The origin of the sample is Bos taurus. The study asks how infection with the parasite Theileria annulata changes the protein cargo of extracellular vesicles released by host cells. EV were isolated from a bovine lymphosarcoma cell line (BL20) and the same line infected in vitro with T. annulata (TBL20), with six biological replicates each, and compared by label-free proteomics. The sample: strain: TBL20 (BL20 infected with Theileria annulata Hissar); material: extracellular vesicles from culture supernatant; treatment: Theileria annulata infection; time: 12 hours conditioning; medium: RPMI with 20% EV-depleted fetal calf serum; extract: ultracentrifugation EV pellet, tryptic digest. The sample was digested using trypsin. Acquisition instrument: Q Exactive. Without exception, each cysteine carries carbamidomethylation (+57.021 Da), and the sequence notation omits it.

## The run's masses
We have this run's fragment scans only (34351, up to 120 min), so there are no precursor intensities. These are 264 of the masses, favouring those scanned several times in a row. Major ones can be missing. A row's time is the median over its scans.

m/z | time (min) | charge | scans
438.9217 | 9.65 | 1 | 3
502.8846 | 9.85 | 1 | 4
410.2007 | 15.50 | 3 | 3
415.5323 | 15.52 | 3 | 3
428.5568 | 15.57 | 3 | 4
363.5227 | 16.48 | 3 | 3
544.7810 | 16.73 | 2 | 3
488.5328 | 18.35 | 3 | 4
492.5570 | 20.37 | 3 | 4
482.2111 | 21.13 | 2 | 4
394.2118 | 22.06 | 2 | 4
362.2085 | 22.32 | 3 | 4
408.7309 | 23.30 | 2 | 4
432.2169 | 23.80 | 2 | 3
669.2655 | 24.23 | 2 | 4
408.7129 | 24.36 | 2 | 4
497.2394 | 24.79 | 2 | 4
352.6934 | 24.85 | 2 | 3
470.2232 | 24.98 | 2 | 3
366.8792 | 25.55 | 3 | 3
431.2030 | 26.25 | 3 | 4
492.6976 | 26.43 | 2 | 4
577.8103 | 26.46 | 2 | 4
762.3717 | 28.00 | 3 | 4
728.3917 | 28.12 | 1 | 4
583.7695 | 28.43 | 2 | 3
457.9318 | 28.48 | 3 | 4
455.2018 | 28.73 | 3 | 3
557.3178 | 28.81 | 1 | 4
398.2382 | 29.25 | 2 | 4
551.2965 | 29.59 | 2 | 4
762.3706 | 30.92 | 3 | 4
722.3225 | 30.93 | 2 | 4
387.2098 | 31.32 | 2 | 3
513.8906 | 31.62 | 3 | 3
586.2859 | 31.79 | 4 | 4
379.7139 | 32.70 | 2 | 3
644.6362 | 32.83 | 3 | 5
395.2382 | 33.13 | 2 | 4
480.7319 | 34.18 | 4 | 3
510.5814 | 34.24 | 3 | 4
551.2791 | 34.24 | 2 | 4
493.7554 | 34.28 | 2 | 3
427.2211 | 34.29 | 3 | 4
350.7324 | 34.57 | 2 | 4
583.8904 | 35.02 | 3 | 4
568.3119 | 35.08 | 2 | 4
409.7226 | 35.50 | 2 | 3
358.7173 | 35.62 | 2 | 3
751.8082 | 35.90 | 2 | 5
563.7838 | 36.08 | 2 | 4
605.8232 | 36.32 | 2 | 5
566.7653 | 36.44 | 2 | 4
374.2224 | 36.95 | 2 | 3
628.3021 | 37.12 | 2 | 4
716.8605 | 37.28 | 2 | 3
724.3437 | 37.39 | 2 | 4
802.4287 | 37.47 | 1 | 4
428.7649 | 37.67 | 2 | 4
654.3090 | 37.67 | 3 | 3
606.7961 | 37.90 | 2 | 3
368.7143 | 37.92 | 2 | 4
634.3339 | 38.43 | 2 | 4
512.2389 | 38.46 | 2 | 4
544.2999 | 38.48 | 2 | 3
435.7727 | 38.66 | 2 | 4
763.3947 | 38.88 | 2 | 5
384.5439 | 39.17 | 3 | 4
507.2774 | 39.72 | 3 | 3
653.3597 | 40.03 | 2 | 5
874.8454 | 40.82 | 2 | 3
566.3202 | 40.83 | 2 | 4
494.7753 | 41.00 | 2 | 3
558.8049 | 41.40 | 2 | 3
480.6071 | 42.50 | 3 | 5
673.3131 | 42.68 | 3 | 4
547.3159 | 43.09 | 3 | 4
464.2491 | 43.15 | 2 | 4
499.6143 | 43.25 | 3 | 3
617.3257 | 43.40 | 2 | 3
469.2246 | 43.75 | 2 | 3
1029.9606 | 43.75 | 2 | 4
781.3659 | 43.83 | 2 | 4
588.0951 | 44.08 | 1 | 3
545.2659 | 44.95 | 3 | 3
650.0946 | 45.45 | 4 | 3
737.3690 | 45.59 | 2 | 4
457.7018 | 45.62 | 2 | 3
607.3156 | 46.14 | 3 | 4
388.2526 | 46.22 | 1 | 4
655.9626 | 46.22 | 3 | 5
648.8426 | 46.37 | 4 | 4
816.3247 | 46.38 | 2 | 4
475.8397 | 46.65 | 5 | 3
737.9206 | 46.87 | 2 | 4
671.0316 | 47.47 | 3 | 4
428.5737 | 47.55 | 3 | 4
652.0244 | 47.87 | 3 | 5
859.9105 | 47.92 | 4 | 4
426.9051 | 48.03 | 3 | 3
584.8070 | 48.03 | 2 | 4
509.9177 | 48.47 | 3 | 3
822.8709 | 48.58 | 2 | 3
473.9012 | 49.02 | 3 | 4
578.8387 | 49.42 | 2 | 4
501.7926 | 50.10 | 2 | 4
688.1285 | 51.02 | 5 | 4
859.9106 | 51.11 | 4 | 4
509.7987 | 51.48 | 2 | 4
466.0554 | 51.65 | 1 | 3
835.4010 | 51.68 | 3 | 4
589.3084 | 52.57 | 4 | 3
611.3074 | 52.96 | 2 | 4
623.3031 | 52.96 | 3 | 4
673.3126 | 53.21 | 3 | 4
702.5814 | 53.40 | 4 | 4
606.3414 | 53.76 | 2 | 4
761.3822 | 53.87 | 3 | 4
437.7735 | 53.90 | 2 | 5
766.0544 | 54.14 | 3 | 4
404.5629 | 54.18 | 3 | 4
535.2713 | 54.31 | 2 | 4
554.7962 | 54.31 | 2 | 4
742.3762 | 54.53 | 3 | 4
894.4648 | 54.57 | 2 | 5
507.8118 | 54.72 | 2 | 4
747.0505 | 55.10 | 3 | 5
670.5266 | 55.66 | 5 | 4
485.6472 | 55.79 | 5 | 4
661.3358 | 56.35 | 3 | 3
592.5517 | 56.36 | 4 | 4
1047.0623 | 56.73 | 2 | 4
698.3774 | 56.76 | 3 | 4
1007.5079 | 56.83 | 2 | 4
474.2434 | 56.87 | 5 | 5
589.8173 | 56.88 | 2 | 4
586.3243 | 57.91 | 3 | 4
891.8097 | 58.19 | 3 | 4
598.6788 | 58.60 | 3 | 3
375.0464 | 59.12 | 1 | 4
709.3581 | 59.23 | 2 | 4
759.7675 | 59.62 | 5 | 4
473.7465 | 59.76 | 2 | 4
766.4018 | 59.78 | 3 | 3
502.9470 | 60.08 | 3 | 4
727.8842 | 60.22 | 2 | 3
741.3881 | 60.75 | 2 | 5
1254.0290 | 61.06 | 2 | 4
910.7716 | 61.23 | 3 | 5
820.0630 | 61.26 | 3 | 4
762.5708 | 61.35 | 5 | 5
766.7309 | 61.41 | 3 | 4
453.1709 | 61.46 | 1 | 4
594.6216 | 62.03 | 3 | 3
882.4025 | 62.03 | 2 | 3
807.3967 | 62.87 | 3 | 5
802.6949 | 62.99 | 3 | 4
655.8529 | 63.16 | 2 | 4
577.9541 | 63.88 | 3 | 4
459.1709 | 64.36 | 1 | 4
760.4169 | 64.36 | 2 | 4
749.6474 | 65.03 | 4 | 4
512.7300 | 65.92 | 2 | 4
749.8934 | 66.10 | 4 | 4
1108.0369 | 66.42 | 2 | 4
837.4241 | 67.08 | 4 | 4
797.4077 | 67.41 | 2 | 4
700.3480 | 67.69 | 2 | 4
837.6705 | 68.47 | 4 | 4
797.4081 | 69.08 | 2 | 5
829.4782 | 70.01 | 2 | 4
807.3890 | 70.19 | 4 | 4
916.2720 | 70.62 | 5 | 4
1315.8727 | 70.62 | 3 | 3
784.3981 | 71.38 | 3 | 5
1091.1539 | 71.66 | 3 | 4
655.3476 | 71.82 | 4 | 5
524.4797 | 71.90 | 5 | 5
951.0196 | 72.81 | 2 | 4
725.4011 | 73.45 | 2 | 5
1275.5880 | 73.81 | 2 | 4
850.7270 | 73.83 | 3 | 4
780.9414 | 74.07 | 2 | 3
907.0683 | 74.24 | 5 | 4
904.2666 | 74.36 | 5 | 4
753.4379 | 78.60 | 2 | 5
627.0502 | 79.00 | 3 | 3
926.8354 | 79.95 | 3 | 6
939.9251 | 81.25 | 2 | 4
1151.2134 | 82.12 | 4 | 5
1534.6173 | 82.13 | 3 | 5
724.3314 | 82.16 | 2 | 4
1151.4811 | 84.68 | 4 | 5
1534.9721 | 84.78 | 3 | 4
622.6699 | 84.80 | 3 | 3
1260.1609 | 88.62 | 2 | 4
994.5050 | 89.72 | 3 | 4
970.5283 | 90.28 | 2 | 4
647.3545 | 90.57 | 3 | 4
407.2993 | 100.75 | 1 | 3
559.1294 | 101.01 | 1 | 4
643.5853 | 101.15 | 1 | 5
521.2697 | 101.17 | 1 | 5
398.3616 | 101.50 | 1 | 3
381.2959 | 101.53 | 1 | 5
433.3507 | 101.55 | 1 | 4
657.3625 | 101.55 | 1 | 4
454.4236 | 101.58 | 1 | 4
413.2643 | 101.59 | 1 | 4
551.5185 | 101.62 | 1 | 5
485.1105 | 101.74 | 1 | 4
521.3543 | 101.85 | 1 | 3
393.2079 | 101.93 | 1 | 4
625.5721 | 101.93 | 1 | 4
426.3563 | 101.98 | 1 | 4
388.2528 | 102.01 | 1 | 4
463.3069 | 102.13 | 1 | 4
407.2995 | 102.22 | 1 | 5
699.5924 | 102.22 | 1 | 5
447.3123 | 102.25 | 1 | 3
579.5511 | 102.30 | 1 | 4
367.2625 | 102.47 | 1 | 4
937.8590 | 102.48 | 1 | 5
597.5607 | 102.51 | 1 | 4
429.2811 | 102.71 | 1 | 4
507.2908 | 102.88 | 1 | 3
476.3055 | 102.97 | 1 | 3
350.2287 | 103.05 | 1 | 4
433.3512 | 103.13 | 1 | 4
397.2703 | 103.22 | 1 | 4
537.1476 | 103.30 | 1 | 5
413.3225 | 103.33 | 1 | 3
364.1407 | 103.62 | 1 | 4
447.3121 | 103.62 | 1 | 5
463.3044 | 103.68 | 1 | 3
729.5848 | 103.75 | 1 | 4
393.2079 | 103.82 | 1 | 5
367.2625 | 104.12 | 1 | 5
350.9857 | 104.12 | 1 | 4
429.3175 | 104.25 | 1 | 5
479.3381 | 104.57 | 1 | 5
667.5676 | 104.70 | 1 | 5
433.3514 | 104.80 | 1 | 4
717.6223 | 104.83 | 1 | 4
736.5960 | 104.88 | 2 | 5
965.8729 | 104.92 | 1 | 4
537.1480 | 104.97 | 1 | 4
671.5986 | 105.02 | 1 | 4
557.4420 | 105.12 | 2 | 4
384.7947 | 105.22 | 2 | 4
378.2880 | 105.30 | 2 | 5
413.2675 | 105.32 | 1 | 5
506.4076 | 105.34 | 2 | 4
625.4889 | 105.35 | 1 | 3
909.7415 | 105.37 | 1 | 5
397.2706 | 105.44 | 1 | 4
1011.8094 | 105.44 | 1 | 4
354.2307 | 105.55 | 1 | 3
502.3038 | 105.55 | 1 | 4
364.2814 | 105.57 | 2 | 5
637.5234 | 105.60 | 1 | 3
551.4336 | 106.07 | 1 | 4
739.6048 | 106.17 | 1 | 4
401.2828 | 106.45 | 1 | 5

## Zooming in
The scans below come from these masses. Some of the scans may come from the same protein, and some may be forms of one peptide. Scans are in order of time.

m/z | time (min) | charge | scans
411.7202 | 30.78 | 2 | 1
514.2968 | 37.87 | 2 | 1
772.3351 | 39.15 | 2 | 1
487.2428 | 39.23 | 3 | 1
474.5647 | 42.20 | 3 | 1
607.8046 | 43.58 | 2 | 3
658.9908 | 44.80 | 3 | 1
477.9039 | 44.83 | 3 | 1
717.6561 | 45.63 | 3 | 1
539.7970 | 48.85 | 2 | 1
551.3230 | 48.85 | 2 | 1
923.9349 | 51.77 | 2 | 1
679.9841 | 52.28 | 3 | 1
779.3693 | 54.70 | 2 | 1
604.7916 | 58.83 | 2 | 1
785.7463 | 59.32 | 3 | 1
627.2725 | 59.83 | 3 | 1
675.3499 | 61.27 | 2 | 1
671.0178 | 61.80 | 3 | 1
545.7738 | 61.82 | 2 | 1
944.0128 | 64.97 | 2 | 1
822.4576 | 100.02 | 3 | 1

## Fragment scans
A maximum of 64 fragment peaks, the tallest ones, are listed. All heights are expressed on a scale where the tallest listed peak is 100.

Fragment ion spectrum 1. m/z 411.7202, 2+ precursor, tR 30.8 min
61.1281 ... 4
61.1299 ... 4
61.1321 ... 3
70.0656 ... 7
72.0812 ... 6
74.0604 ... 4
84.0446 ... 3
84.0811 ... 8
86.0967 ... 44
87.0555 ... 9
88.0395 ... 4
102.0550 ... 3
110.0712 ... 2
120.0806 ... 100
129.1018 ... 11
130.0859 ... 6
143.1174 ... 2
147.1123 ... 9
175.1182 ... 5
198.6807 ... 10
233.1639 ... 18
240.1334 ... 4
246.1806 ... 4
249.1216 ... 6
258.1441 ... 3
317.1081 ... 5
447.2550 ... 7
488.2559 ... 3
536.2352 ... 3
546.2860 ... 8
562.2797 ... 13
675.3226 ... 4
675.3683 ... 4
Top candidate: FLDSNVK (high, 98%)
Assigned peaks: 72.0812 imm V, 84.0811 imm K-NH3, 86.0967 imm L/I, 87.0555 imm N, 88.0395 imm D, 120.0806 imm F, 129.1018 y1-H2O, 130.0859 y1-NH3, 147.1123 y1, 233.1639 a2, 246.1806 y2, 317.1081 int DSN, 447.2550 y4, 562.2797 y5, 675.3683 y6

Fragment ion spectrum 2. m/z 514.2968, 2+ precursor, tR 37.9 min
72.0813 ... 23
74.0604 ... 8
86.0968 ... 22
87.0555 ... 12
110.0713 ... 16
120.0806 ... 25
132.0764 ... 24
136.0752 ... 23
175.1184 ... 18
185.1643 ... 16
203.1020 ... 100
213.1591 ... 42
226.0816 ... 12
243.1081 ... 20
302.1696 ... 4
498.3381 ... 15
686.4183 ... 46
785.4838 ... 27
Top candidate: not identified

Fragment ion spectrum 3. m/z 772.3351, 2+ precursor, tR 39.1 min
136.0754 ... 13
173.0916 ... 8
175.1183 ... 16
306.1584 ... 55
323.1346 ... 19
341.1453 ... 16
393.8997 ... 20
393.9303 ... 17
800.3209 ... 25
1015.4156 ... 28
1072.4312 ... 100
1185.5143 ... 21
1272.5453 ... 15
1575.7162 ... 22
Top candidate: EAASLGSQSYEDMR (high, 99%)
Assigned peaks: 136.0754 imm Y, 173.0916 a2, 175.1183 y1, 306.1584 y2, 341.1453 b4-H2O, 800.3209 y6, 1015.4156 y8, 1072.4312 y9, 1185.5143 y10, 1272.5453 y11

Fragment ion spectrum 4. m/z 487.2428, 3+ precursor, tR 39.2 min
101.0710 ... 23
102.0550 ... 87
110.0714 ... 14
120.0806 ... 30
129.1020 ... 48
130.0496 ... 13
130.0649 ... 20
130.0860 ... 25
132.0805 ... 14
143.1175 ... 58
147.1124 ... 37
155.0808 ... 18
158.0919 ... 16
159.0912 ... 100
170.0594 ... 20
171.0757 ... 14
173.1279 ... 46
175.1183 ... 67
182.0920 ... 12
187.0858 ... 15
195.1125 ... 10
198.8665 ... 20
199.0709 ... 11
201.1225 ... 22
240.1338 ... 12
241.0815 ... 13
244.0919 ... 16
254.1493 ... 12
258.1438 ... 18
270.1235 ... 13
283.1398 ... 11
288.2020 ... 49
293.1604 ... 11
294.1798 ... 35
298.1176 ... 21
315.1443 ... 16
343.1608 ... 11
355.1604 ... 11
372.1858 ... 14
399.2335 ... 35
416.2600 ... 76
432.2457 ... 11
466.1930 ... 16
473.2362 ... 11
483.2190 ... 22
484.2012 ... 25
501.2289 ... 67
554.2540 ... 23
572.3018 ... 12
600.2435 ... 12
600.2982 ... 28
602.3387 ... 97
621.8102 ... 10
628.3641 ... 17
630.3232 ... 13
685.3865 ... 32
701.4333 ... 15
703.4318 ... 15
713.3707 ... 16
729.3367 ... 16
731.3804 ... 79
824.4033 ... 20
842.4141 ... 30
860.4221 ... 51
Top candidate: KENEVEEWQLR (high, 99%)
Assigned peaks: 101.0710 imm Q, 102.0550 imm E, 158.0919 y1-NH3, 159.0912 imm W, 175.1183 y1, 240.1338 b2-H2O, 244.0919 int EN, 258.1438 b2, 288.2020 y2, 293.1604 y4-NH3++, 315.1443 int WQ, 343.1608 int NEV, 355.1604 b3-NH3, 372.1858 b3, 399.2335 y3-NH3, 416.2600 y3, 473.2362 a4, 483.2190 b4-H2O, 484.2012 b4-NH3, 501.2289 b4, 572.3018 a5, 600.2982 b5, 602.3387 y4, 713.3707 y5-H2O, 729.3367 b6, 731.3804 y5, 842.4141 y6-H2O, 860.4221 y6

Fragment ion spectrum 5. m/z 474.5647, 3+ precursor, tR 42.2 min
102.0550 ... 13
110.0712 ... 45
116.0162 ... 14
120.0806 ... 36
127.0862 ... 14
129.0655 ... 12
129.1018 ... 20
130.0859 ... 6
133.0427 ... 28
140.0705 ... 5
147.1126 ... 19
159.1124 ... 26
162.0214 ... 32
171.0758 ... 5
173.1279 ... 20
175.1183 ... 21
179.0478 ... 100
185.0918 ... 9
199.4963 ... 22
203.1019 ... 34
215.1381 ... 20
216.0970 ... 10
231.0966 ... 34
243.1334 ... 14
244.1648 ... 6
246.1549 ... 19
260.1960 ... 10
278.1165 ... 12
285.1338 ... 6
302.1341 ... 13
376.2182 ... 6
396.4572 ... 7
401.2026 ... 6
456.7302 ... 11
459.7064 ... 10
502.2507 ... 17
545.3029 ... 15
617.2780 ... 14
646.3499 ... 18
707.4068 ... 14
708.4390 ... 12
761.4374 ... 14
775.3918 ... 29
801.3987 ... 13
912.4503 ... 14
Top candidate: TNFFHETGLEAR (high, 99%)
Assigned peaks: 102.0550 imm E, 110.0712 imm H, 120.0806 imm F, 175.1183 y1, 216.0970 b2, 246.1549 y2, 401.2026 int ETGL, 456.7302 y8++, 545.3029 y5, 646.3499 y6, 775.3918 y7, 912.4503 y8

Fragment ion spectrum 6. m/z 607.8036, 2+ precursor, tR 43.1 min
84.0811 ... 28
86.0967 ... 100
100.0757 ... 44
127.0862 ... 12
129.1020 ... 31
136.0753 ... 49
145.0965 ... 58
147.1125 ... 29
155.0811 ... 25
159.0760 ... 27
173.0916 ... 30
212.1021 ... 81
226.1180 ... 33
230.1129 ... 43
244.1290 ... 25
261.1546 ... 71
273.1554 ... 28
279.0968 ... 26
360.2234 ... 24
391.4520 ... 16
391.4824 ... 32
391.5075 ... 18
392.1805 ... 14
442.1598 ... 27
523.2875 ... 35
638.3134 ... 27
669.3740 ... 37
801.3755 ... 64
Top candidate: ATGALYDYVNK (high, 99%)
Assigned peaks: 84.0811 imm K-NH3, 86.0967 imm L/I, 129.1020 y1-H2O, 136.0753 imm Y, 145.0965 a2, 147.1125 y1, 155.0811 b2-H2O, 159.0760 int TG, 173.0916 b2, 212.1021 b3-H2O, 230.1129 b3, 244.1290 y2-NH3, 261.1546 y2, 279.0968 int YD, 360.2234 y3, 392.1805 int LYD, 442.1598 int YDY, 523.2875 y4, 638.3134 y5, 801.3755 y6

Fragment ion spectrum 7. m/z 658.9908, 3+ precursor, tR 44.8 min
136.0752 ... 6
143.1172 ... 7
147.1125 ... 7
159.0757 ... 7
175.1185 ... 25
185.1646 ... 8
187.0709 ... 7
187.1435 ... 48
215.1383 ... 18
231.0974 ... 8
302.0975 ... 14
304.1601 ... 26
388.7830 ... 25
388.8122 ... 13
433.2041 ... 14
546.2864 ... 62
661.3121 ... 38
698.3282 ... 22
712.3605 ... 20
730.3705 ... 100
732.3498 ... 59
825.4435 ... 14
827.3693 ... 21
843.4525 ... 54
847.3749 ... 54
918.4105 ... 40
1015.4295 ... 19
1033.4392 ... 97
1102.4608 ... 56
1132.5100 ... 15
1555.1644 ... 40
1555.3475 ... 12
Top candidate: KAEATASALVDADADLEER (high, 99%)
Assigned peaks: 159.0757 int AS, 175.1185 y1, 187.0709 int DA, 302.0975 int DAD, 304.1601 y2, 433.2041 y3, 546.2864 y4, 661.3121 y5, 712.3605 b8-H2O, 730.3705 b8, 732.3498 y6, 825.4435 b9-H2O, 843.4525 b9, 847.3749 y7, 918.4105 y8, 1015.4295 y9-H2O, 1033.4392 y9, 1132.5100 y10

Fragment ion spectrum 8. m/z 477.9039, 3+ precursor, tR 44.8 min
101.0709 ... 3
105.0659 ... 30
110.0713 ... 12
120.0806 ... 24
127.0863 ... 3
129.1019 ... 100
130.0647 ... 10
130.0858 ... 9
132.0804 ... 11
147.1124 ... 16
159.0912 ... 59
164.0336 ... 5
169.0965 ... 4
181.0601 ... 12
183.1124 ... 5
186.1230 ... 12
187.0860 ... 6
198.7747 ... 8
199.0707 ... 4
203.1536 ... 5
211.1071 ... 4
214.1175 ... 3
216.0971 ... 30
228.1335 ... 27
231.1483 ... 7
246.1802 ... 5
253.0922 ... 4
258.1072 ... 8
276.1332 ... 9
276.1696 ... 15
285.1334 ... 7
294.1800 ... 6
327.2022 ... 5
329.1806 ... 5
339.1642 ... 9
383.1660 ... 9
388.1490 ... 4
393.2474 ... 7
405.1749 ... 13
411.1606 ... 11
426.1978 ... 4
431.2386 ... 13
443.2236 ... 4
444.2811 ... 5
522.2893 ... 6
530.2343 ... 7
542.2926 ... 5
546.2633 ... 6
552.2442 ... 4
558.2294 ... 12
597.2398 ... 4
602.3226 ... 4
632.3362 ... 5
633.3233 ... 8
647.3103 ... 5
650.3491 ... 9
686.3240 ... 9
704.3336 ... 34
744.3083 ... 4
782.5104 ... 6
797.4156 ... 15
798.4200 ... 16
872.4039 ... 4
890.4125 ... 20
Top candidate: SQLNVWGTDHFK (high, 99%)
Assigned peaks: 101.0709 imm Q, 110.0713 imm H, 120.0806 imm F, 129.1019 y1-H2O, 130.0858 y1-NH3, 147.1124 y1, 159.0912 imm W, 199.0707 b2-NH3, 216.0971 b2, 276.1696 y2-H2O, 294.1800 y2, 327.2022 int LNV, 329.1806 b3, 411.1606 int GTDH, 426.1978 b4-NH3, 431.2386 y3, 443.2236 b4, 542.2926 b5, 546.2633 y4, 647.3103 y5, 686.3240 y6-H2O, 704.3336 y6, 872.4039 y7-H2O, 890.4125 y7

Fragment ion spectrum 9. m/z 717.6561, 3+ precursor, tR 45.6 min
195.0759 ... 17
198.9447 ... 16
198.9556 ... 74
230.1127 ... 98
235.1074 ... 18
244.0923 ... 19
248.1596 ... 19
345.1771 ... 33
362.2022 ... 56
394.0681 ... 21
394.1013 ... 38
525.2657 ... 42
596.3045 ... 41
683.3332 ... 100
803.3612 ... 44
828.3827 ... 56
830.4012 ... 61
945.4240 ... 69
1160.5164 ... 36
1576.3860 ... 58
Top candidate: TQLNQNEYSQDFSAYNTK (high, 99%)
Assigned peaks: 230.1127 b2, 235.1074 int FS, 244.0923 int NE, 248.1596 y2, 345.1771 y3-NH3, 362.2022 y3, 525.2657 y4, 596.3045 y5, 683.3332 y6, 828.3827 b7, 830.4012 y7, 945.4240 y8, 1160.5164 y10

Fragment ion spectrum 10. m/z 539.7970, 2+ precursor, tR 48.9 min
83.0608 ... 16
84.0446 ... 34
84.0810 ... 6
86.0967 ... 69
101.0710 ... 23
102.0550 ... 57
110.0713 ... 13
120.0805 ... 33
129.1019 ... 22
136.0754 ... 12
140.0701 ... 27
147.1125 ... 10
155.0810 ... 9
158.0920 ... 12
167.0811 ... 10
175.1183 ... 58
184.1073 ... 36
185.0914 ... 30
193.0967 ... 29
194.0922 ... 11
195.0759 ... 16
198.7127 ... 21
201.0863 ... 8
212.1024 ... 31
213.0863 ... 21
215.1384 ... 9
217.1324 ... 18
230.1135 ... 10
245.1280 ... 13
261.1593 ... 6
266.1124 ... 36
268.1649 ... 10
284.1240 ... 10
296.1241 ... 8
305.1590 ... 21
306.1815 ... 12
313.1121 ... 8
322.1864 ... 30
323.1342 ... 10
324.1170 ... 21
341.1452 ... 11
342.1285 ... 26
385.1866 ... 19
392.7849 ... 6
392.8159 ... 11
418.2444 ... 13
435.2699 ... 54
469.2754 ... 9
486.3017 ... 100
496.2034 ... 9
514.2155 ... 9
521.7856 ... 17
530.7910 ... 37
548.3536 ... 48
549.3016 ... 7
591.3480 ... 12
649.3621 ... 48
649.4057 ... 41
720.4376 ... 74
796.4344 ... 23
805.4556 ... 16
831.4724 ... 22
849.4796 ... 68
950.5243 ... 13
Top candidate: QTEATLLFR (high, 99%)
Assigned peaks: 84.0446 imm E-H2O, 86.0967 imm L/I, 101.0710 a1, 102.0550 imm E, 120.0805 imm F, 158.0920 y1-NH3, 175.1183 y1, 201.0863 int EA, 212.1024 b2-H2O, 213.0863 b2-NH3, 215.1384 int TL, 230.1135 b2, 261.1593 int LF, 305.1590 y2-NH3, 322.1864 y2, 341.1452 b3-H2O, 342.1285 b3-NH3, 418.2444 y3-NH3, 435.2699 y3, 514.2155 b5-NH3, 530.7910 precursor-H2O++, 548.3536 y4, 649.4057 y5, 720.4376 y6, 831.4724 y7-H2O, 849.4796 y7, 950.5243 y8

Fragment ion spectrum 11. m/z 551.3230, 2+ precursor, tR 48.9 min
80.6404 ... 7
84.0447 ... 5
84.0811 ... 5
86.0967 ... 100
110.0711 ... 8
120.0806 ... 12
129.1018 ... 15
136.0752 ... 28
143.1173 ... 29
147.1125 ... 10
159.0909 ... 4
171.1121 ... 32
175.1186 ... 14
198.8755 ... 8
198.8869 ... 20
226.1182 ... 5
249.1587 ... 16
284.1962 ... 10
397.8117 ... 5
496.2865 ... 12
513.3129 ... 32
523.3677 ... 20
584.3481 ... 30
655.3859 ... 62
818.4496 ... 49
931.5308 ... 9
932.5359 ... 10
Top candidate: GILYAAPQLR (high, 99%)
Assigned peaks: 84.0447 imm Q-NH3, 86.0967 imm L/I, 136.0752 imm Y, 143.1173 a2, 171.1121 b2, 175.1186 y1, 226.1182 int PQ, 284.1962 b3, 496.2865 y4-NH3, 513.3129 y4, 584.3481 y5, 655.3859 y6, 818.4496 y7, 931.5308 y8, 932.5359 y8 iso1

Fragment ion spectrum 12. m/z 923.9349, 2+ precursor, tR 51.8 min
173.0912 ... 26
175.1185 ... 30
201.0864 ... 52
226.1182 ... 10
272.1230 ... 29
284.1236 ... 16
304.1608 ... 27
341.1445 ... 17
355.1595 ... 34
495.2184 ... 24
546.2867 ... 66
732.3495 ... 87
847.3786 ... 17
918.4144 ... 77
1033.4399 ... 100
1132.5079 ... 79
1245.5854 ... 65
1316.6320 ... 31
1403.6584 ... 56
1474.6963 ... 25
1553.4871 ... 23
Relative to scan 7, this peptide measures about 128.10 Da lighter. The peaks in common include scan 7's y1, y2, y4, y6, y7, y8, y9 and y10.
Top candidate: AEATASALVDADADLEER (high, 99%)
Assigned peaks: 173.0912 a2, 175.1185 y1, 201.0864 b2, 272.1230 b3, 304.1608 y2, 355.1595 b4-H2O, 546.2867 y4, 732.3495 y6, 847.3786 y7, 918.4144 y8, 1033.4399 y9, 1132.5079 y10, 1245.5854 y11, 1316.6320 y12, 1403.6584 y13, 1474.6963 y14

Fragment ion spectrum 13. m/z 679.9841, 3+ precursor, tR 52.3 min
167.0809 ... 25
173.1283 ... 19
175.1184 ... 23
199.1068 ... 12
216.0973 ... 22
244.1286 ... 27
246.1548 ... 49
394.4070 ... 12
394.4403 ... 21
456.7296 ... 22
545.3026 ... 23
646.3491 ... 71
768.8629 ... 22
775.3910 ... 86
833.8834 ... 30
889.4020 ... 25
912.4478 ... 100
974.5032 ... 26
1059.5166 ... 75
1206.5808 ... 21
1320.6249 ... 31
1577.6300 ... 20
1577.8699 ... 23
Relative to scan 5, the neutral mass is about 616.26 Da heavier. The peaks in common include that scan's y1, y2, y5, y6, y7, y8 and y8++.
Top candidate: SGVQMNTNFFHETGLEAR (high, 99%)
Assigned peaks: 175.1184 y1, 216.0973 int NT, 244.1286 b3, 246.1548 y2, 456.7296 y8++, 545.3026 y5, 646.3491 y6, 775.3910 y7, 833.8834 y14++, 889.4020 y15-NH3++, 912.4478 y8, 1059.5166 y9, 1206.5808 y10, 1320.6249 y11

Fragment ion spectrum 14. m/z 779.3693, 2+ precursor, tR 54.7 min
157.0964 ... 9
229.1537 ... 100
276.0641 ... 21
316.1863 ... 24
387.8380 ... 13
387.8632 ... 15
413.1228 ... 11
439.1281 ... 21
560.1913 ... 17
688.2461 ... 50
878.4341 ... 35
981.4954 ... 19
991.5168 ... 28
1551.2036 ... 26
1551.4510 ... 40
Top candidate: CDHFQPISTGVSPL (fairly high, 90%)
Assigned peaks: 157.0964 int GV, 229.1537 y2, 276.0641 b2, 316.1863 y3, 413.1228 b3, 560.1913 b4, 688.2461 b5

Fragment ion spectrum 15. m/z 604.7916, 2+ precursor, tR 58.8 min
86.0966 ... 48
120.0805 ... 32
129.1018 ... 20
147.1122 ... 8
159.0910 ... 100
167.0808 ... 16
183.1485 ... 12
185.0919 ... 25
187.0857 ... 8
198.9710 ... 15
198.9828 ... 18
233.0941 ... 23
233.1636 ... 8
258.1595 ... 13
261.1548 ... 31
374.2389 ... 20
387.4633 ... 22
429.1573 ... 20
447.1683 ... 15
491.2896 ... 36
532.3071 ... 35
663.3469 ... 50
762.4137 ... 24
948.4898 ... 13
Top candidate: EMWVMGTLGGK (high, 99%)
Assigned peaks: 86.0966 imm L/I, 129.1018 y1-H2O, 147.1122 y1, 159.0910 imm W, 233.0941 a2, 261.1548 y3, 374.2389 y4, 429.1573 b3-H2O, 447.1683 b3, 532.3071 y6, 663.3469 y7, 762.4137 y8, 948.4898 y9

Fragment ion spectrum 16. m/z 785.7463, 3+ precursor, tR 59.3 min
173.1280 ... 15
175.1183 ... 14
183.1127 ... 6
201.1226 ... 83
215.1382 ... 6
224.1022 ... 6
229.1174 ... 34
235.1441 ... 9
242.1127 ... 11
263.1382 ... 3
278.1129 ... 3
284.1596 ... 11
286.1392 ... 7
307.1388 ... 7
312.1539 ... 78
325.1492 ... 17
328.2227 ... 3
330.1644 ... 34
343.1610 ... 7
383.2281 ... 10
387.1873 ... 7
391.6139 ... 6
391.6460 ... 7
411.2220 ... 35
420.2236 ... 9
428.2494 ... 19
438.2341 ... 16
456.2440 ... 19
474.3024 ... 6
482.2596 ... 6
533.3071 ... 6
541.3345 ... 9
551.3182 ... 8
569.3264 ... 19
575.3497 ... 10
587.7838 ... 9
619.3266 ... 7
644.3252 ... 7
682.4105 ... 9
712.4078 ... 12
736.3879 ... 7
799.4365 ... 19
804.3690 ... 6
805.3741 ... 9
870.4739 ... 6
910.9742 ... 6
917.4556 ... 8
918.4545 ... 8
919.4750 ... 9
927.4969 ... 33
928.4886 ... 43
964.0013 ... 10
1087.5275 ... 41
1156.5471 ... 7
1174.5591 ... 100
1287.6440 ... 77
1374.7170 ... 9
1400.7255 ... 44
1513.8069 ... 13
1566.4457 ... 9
Top candidate: DLTVAPGSTLLLSCGASHTSLVR (high, 99%)
Assigned peaks: 175.1183 y1, 201.1226 a2, 215.1382 int LT, 224.1022 int PGS-H2O, 229.1174 b2, 242.1127 int PGS, 312.1539 b3-H2O, 328.2227 int TLL, 330.1644 b3, 343.1610 int PGST, 411.2220 b4-H2O, 456.2440 int PGSTL, 474.3024 y4, 482.2596 b5-H2O, 569.3264 int PGSTLL, 575.3497 y5, 587.7838 y11++, 644.3252 y12++, 712.4078 y6, 799.4365 y7, 870.4739 y8, 919.4750 y18-H2O++, 927.4969 y9, 928.4886 y18++, 964.0013 y19++, 1087.5275 y10, 1156.5471 y11-H2O, 1174.5591 y11, 1287.6440 y12, 1400.7255 y13, 1513.8069 y14

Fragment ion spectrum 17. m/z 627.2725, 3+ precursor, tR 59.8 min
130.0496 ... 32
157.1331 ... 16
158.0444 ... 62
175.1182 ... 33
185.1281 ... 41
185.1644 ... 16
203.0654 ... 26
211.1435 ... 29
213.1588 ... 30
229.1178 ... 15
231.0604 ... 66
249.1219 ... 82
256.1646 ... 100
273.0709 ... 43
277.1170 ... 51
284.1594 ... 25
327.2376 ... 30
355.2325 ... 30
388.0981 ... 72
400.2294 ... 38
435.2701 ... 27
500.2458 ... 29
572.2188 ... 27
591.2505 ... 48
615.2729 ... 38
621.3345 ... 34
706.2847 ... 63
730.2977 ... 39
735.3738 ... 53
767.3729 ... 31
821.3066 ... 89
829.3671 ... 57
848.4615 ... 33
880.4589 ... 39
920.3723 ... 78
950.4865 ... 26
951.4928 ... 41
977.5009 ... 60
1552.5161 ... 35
Top candidate: none found

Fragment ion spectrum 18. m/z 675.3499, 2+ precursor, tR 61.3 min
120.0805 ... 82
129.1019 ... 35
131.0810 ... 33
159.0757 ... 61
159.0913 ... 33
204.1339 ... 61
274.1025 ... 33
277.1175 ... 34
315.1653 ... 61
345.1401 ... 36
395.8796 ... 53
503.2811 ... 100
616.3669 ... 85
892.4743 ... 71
Top candidate: ASADLFEIGLEGK (high, 99%)
Assigned peaks: 120.0805 imm F, 129.1019 y1-H2O, 131.0810 a2, 159.0757 b2, 204.1339 y2, 274.1025 int SAD, 277.1175 int FE, 315.1653 y3-H2O, 345.1401 b4, 503.2811 y5, 616.3669 y6, 892.4743 y8

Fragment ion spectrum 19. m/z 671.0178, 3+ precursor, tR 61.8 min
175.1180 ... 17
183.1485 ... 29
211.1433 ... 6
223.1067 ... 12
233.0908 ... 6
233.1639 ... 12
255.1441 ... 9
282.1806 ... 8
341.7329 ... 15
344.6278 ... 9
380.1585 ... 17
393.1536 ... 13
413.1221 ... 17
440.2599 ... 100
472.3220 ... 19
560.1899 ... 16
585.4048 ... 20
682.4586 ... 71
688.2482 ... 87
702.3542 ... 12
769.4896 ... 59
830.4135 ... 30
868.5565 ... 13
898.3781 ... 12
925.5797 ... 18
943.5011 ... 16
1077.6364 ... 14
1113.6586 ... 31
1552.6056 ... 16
Against scan 14, the neutral mass is about 453.31 Da heavier. Shared peaks include that scan's b3, b4 and b5. Shifted by that mass: that scan's y2 to 682.4586 (y6 here), y3 to 769.4896 (y7 here).
Top candidate: CDHFQPISTGVSPLALIR (high, 99%)
Assigned peaks: 175.1180 y1, 183.1485 int PI-CO, 211.1433 int PI, 282.1806 int PLA, 341.7329 y6++, 344.6278 b5++, 393.1536 b6++, 413.1221 b3, 472.3220 y4, 560.1899 b4, 585.4048 y5, 682.4586 y6, 688.2482 b5, 769.4896 y7, 868.5565 y8, 898.3781 b7, 925.5797 y9, 1113.6586 y11

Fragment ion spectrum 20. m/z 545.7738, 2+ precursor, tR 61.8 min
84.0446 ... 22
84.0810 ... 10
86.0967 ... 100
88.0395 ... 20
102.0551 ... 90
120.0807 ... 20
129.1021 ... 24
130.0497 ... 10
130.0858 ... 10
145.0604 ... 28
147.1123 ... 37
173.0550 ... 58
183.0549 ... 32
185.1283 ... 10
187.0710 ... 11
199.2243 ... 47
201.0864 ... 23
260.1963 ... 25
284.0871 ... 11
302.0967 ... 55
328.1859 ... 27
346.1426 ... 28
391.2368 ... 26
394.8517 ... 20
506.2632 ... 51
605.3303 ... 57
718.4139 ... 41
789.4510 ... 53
Top candidate: DGEALVDMLK (high, 99%)
Assigned peaks: 84.0446 imm E-H2O, 84.0810 imm K-NH3, 86.0967 imm L/I, 88.0395 a1, 102.0551 imm E, 129.1021 y1-H2O, 130.0858 y1-NH3, 145.0604 a2, 147.1123 y1, 173.0550 b2, 185.1283 int AL, 187.0710 int GE, 201.0864 int EA, 260.1963 y2, 284.0871 b3-H2O, 302.0967 b3, 328.1859 int LVD, 346.1426 int VDM, 391.2368 y3, 506.2632 y4, 605.3303 y5, 718.4139 y6, 789.4510 y7

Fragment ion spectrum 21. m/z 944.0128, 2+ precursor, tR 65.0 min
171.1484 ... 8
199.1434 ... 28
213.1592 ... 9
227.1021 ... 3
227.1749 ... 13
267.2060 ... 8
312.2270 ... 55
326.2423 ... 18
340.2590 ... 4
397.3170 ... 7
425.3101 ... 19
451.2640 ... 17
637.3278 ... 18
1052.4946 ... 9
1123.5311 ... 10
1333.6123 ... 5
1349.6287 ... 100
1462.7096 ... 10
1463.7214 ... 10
Top candidate: VVLLLPEATAQDADIYR (high, 99%)
Assigned peaks: 171.1484 a2, 199.1434 b2, 213.1592 int VL, 227.1021 int PE, 227.1749 int LL, 312.2270 b3, 326.2423 int VLL, 340.2590 int LLL, 397.3170 a4, 425.3101 b4, 451.2640 y3, 637.3278 y5, 1052.4946 y9, 1123.5311 y10, 1349.6287 y12, 1462.7096 y13, 1463.7214 y13 iso1

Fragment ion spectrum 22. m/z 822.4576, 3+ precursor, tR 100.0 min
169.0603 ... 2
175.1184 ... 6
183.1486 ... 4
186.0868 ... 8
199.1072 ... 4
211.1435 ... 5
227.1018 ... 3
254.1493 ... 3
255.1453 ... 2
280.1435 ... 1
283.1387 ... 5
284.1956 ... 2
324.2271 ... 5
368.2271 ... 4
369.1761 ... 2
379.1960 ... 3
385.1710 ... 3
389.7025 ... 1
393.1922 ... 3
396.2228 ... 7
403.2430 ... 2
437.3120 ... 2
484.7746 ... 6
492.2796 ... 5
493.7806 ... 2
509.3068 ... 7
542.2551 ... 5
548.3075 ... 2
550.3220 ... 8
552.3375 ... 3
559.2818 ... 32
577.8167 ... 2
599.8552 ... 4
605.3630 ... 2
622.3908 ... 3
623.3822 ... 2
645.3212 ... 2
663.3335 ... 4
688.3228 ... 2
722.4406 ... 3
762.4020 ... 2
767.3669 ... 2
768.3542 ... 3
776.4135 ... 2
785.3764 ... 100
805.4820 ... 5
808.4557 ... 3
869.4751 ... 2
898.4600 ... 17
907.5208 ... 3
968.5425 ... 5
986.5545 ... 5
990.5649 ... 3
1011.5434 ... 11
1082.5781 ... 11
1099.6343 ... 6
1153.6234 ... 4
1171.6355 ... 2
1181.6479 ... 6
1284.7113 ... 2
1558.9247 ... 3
Top candidate: ANPLLIDAVTYLVALIPEPSAER (high, 99%)
Assigned peaks: 169.0603 b2-NH3, 175.1184 y1, 183.1486 int PL-CO, 186.0868 b2, 199.1072 int PE-CO, 211.1435 int PL, 227.1018 int PE, 255.1453 a3, 280.1435 y5++, 283.1387 b3, 284.1956 int LVA, 324.2271 int PLL, 368.2271 a4, 379.1960 b4-NH3, 385.1710 int EPSA, 393.1922 y7++, 396.2228 b4, 437.3120 int PLLI, 492.2796 b5-NH3, 509.3068 b5, 542.2551 y5-NH3, 552.3375 int PLLID, 559.2818 y5, 605.3630 b6-NH3, 622.3908 b6, 688.3228 y6, 767.3669 y7-H2O, 768.3542 y7-NH3, 785.3764 y7, 808.4557 b8, 898.4600 y8, 907.5208 b9, 990.5649 b10-H2O, 1011.5434 y9, 1082.5781 y10, 1153.6234 b11-H2O, 1171.6355 b11, 1181.6479 y11, 1284.7113 b12

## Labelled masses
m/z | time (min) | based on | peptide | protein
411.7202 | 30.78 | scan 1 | FLDSNVK | APOB
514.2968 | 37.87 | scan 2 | not assigned | -
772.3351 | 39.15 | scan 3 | EAASLGSQSYEDMR | CD19
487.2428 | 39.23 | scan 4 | KENEVEEWQLR | EZR
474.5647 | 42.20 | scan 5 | TNFFHETGLEAR | APOB
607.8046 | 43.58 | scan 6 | ATGALYDYVNK | APOB
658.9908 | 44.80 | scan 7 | KAEATASALVDADADLEER | CHMP2A
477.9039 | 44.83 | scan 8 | SQLNVWGTDHFK | CD19
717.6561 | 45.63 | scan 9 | TQLNQNEYSQDFSAYNTK | APOB
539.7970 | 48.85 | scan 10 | QTEATLLFR | APOB
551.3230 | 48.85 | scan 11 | GILYAAPQLR | CD19
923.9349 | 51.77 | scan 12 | AEATASALVDADADLEER | CHMP2A
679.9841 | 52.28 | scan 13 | SGVQMNTNFFHETGLEAR | APOB
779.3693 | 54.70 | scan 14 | CDHFQPISTGVSPL | APOB
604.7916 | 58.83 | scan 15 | EMWVMGTLGGK | CD19
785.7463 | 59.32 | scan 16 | DLTVAPGSTLLLSCGASHTSLVR | CD19
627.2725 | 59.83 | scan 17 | not assigned | -
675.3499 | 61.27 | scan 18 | ASADLFEIGLEGK | APOB
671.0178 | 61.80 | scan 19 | CDHFQPISTGVSPLALIR | APOB
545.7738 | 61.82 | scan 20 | DGEALVDMLK | APOB
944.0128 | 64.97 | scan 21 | VVLLLPEATAQDADIYR | CD19
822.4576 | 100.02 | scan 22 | ANPLLIDAVTYLVALIPEPSAER | APOB

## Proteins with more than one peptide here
- Scans 1, 5, 6, 9, 10, 13, 14, 18, 19, 20 and 22: 11 peptides of Apolipoprotein B (APOB, E1BNR0). These scans cover residues 209-226, 400-422, 680-692, 894-911, 1022-1031, 1041-1049, 1427-1433, 1982-1999 and 4070-4080 of its 4567 residues.
- Scans 3, 8, 11, 15, 16 and 21: 6 peptides of CD19 (CD19, C9EGS9). These scans cover residues 160-171, 194-216, 246-273 and 504-527 of its 568 residues.
- Scans 7 and 12: 2 peptides of Charged multivesicular body protein 2A (CHMP2A, Q3T0U5). These scans cover residues 197-215 of its 222 residues.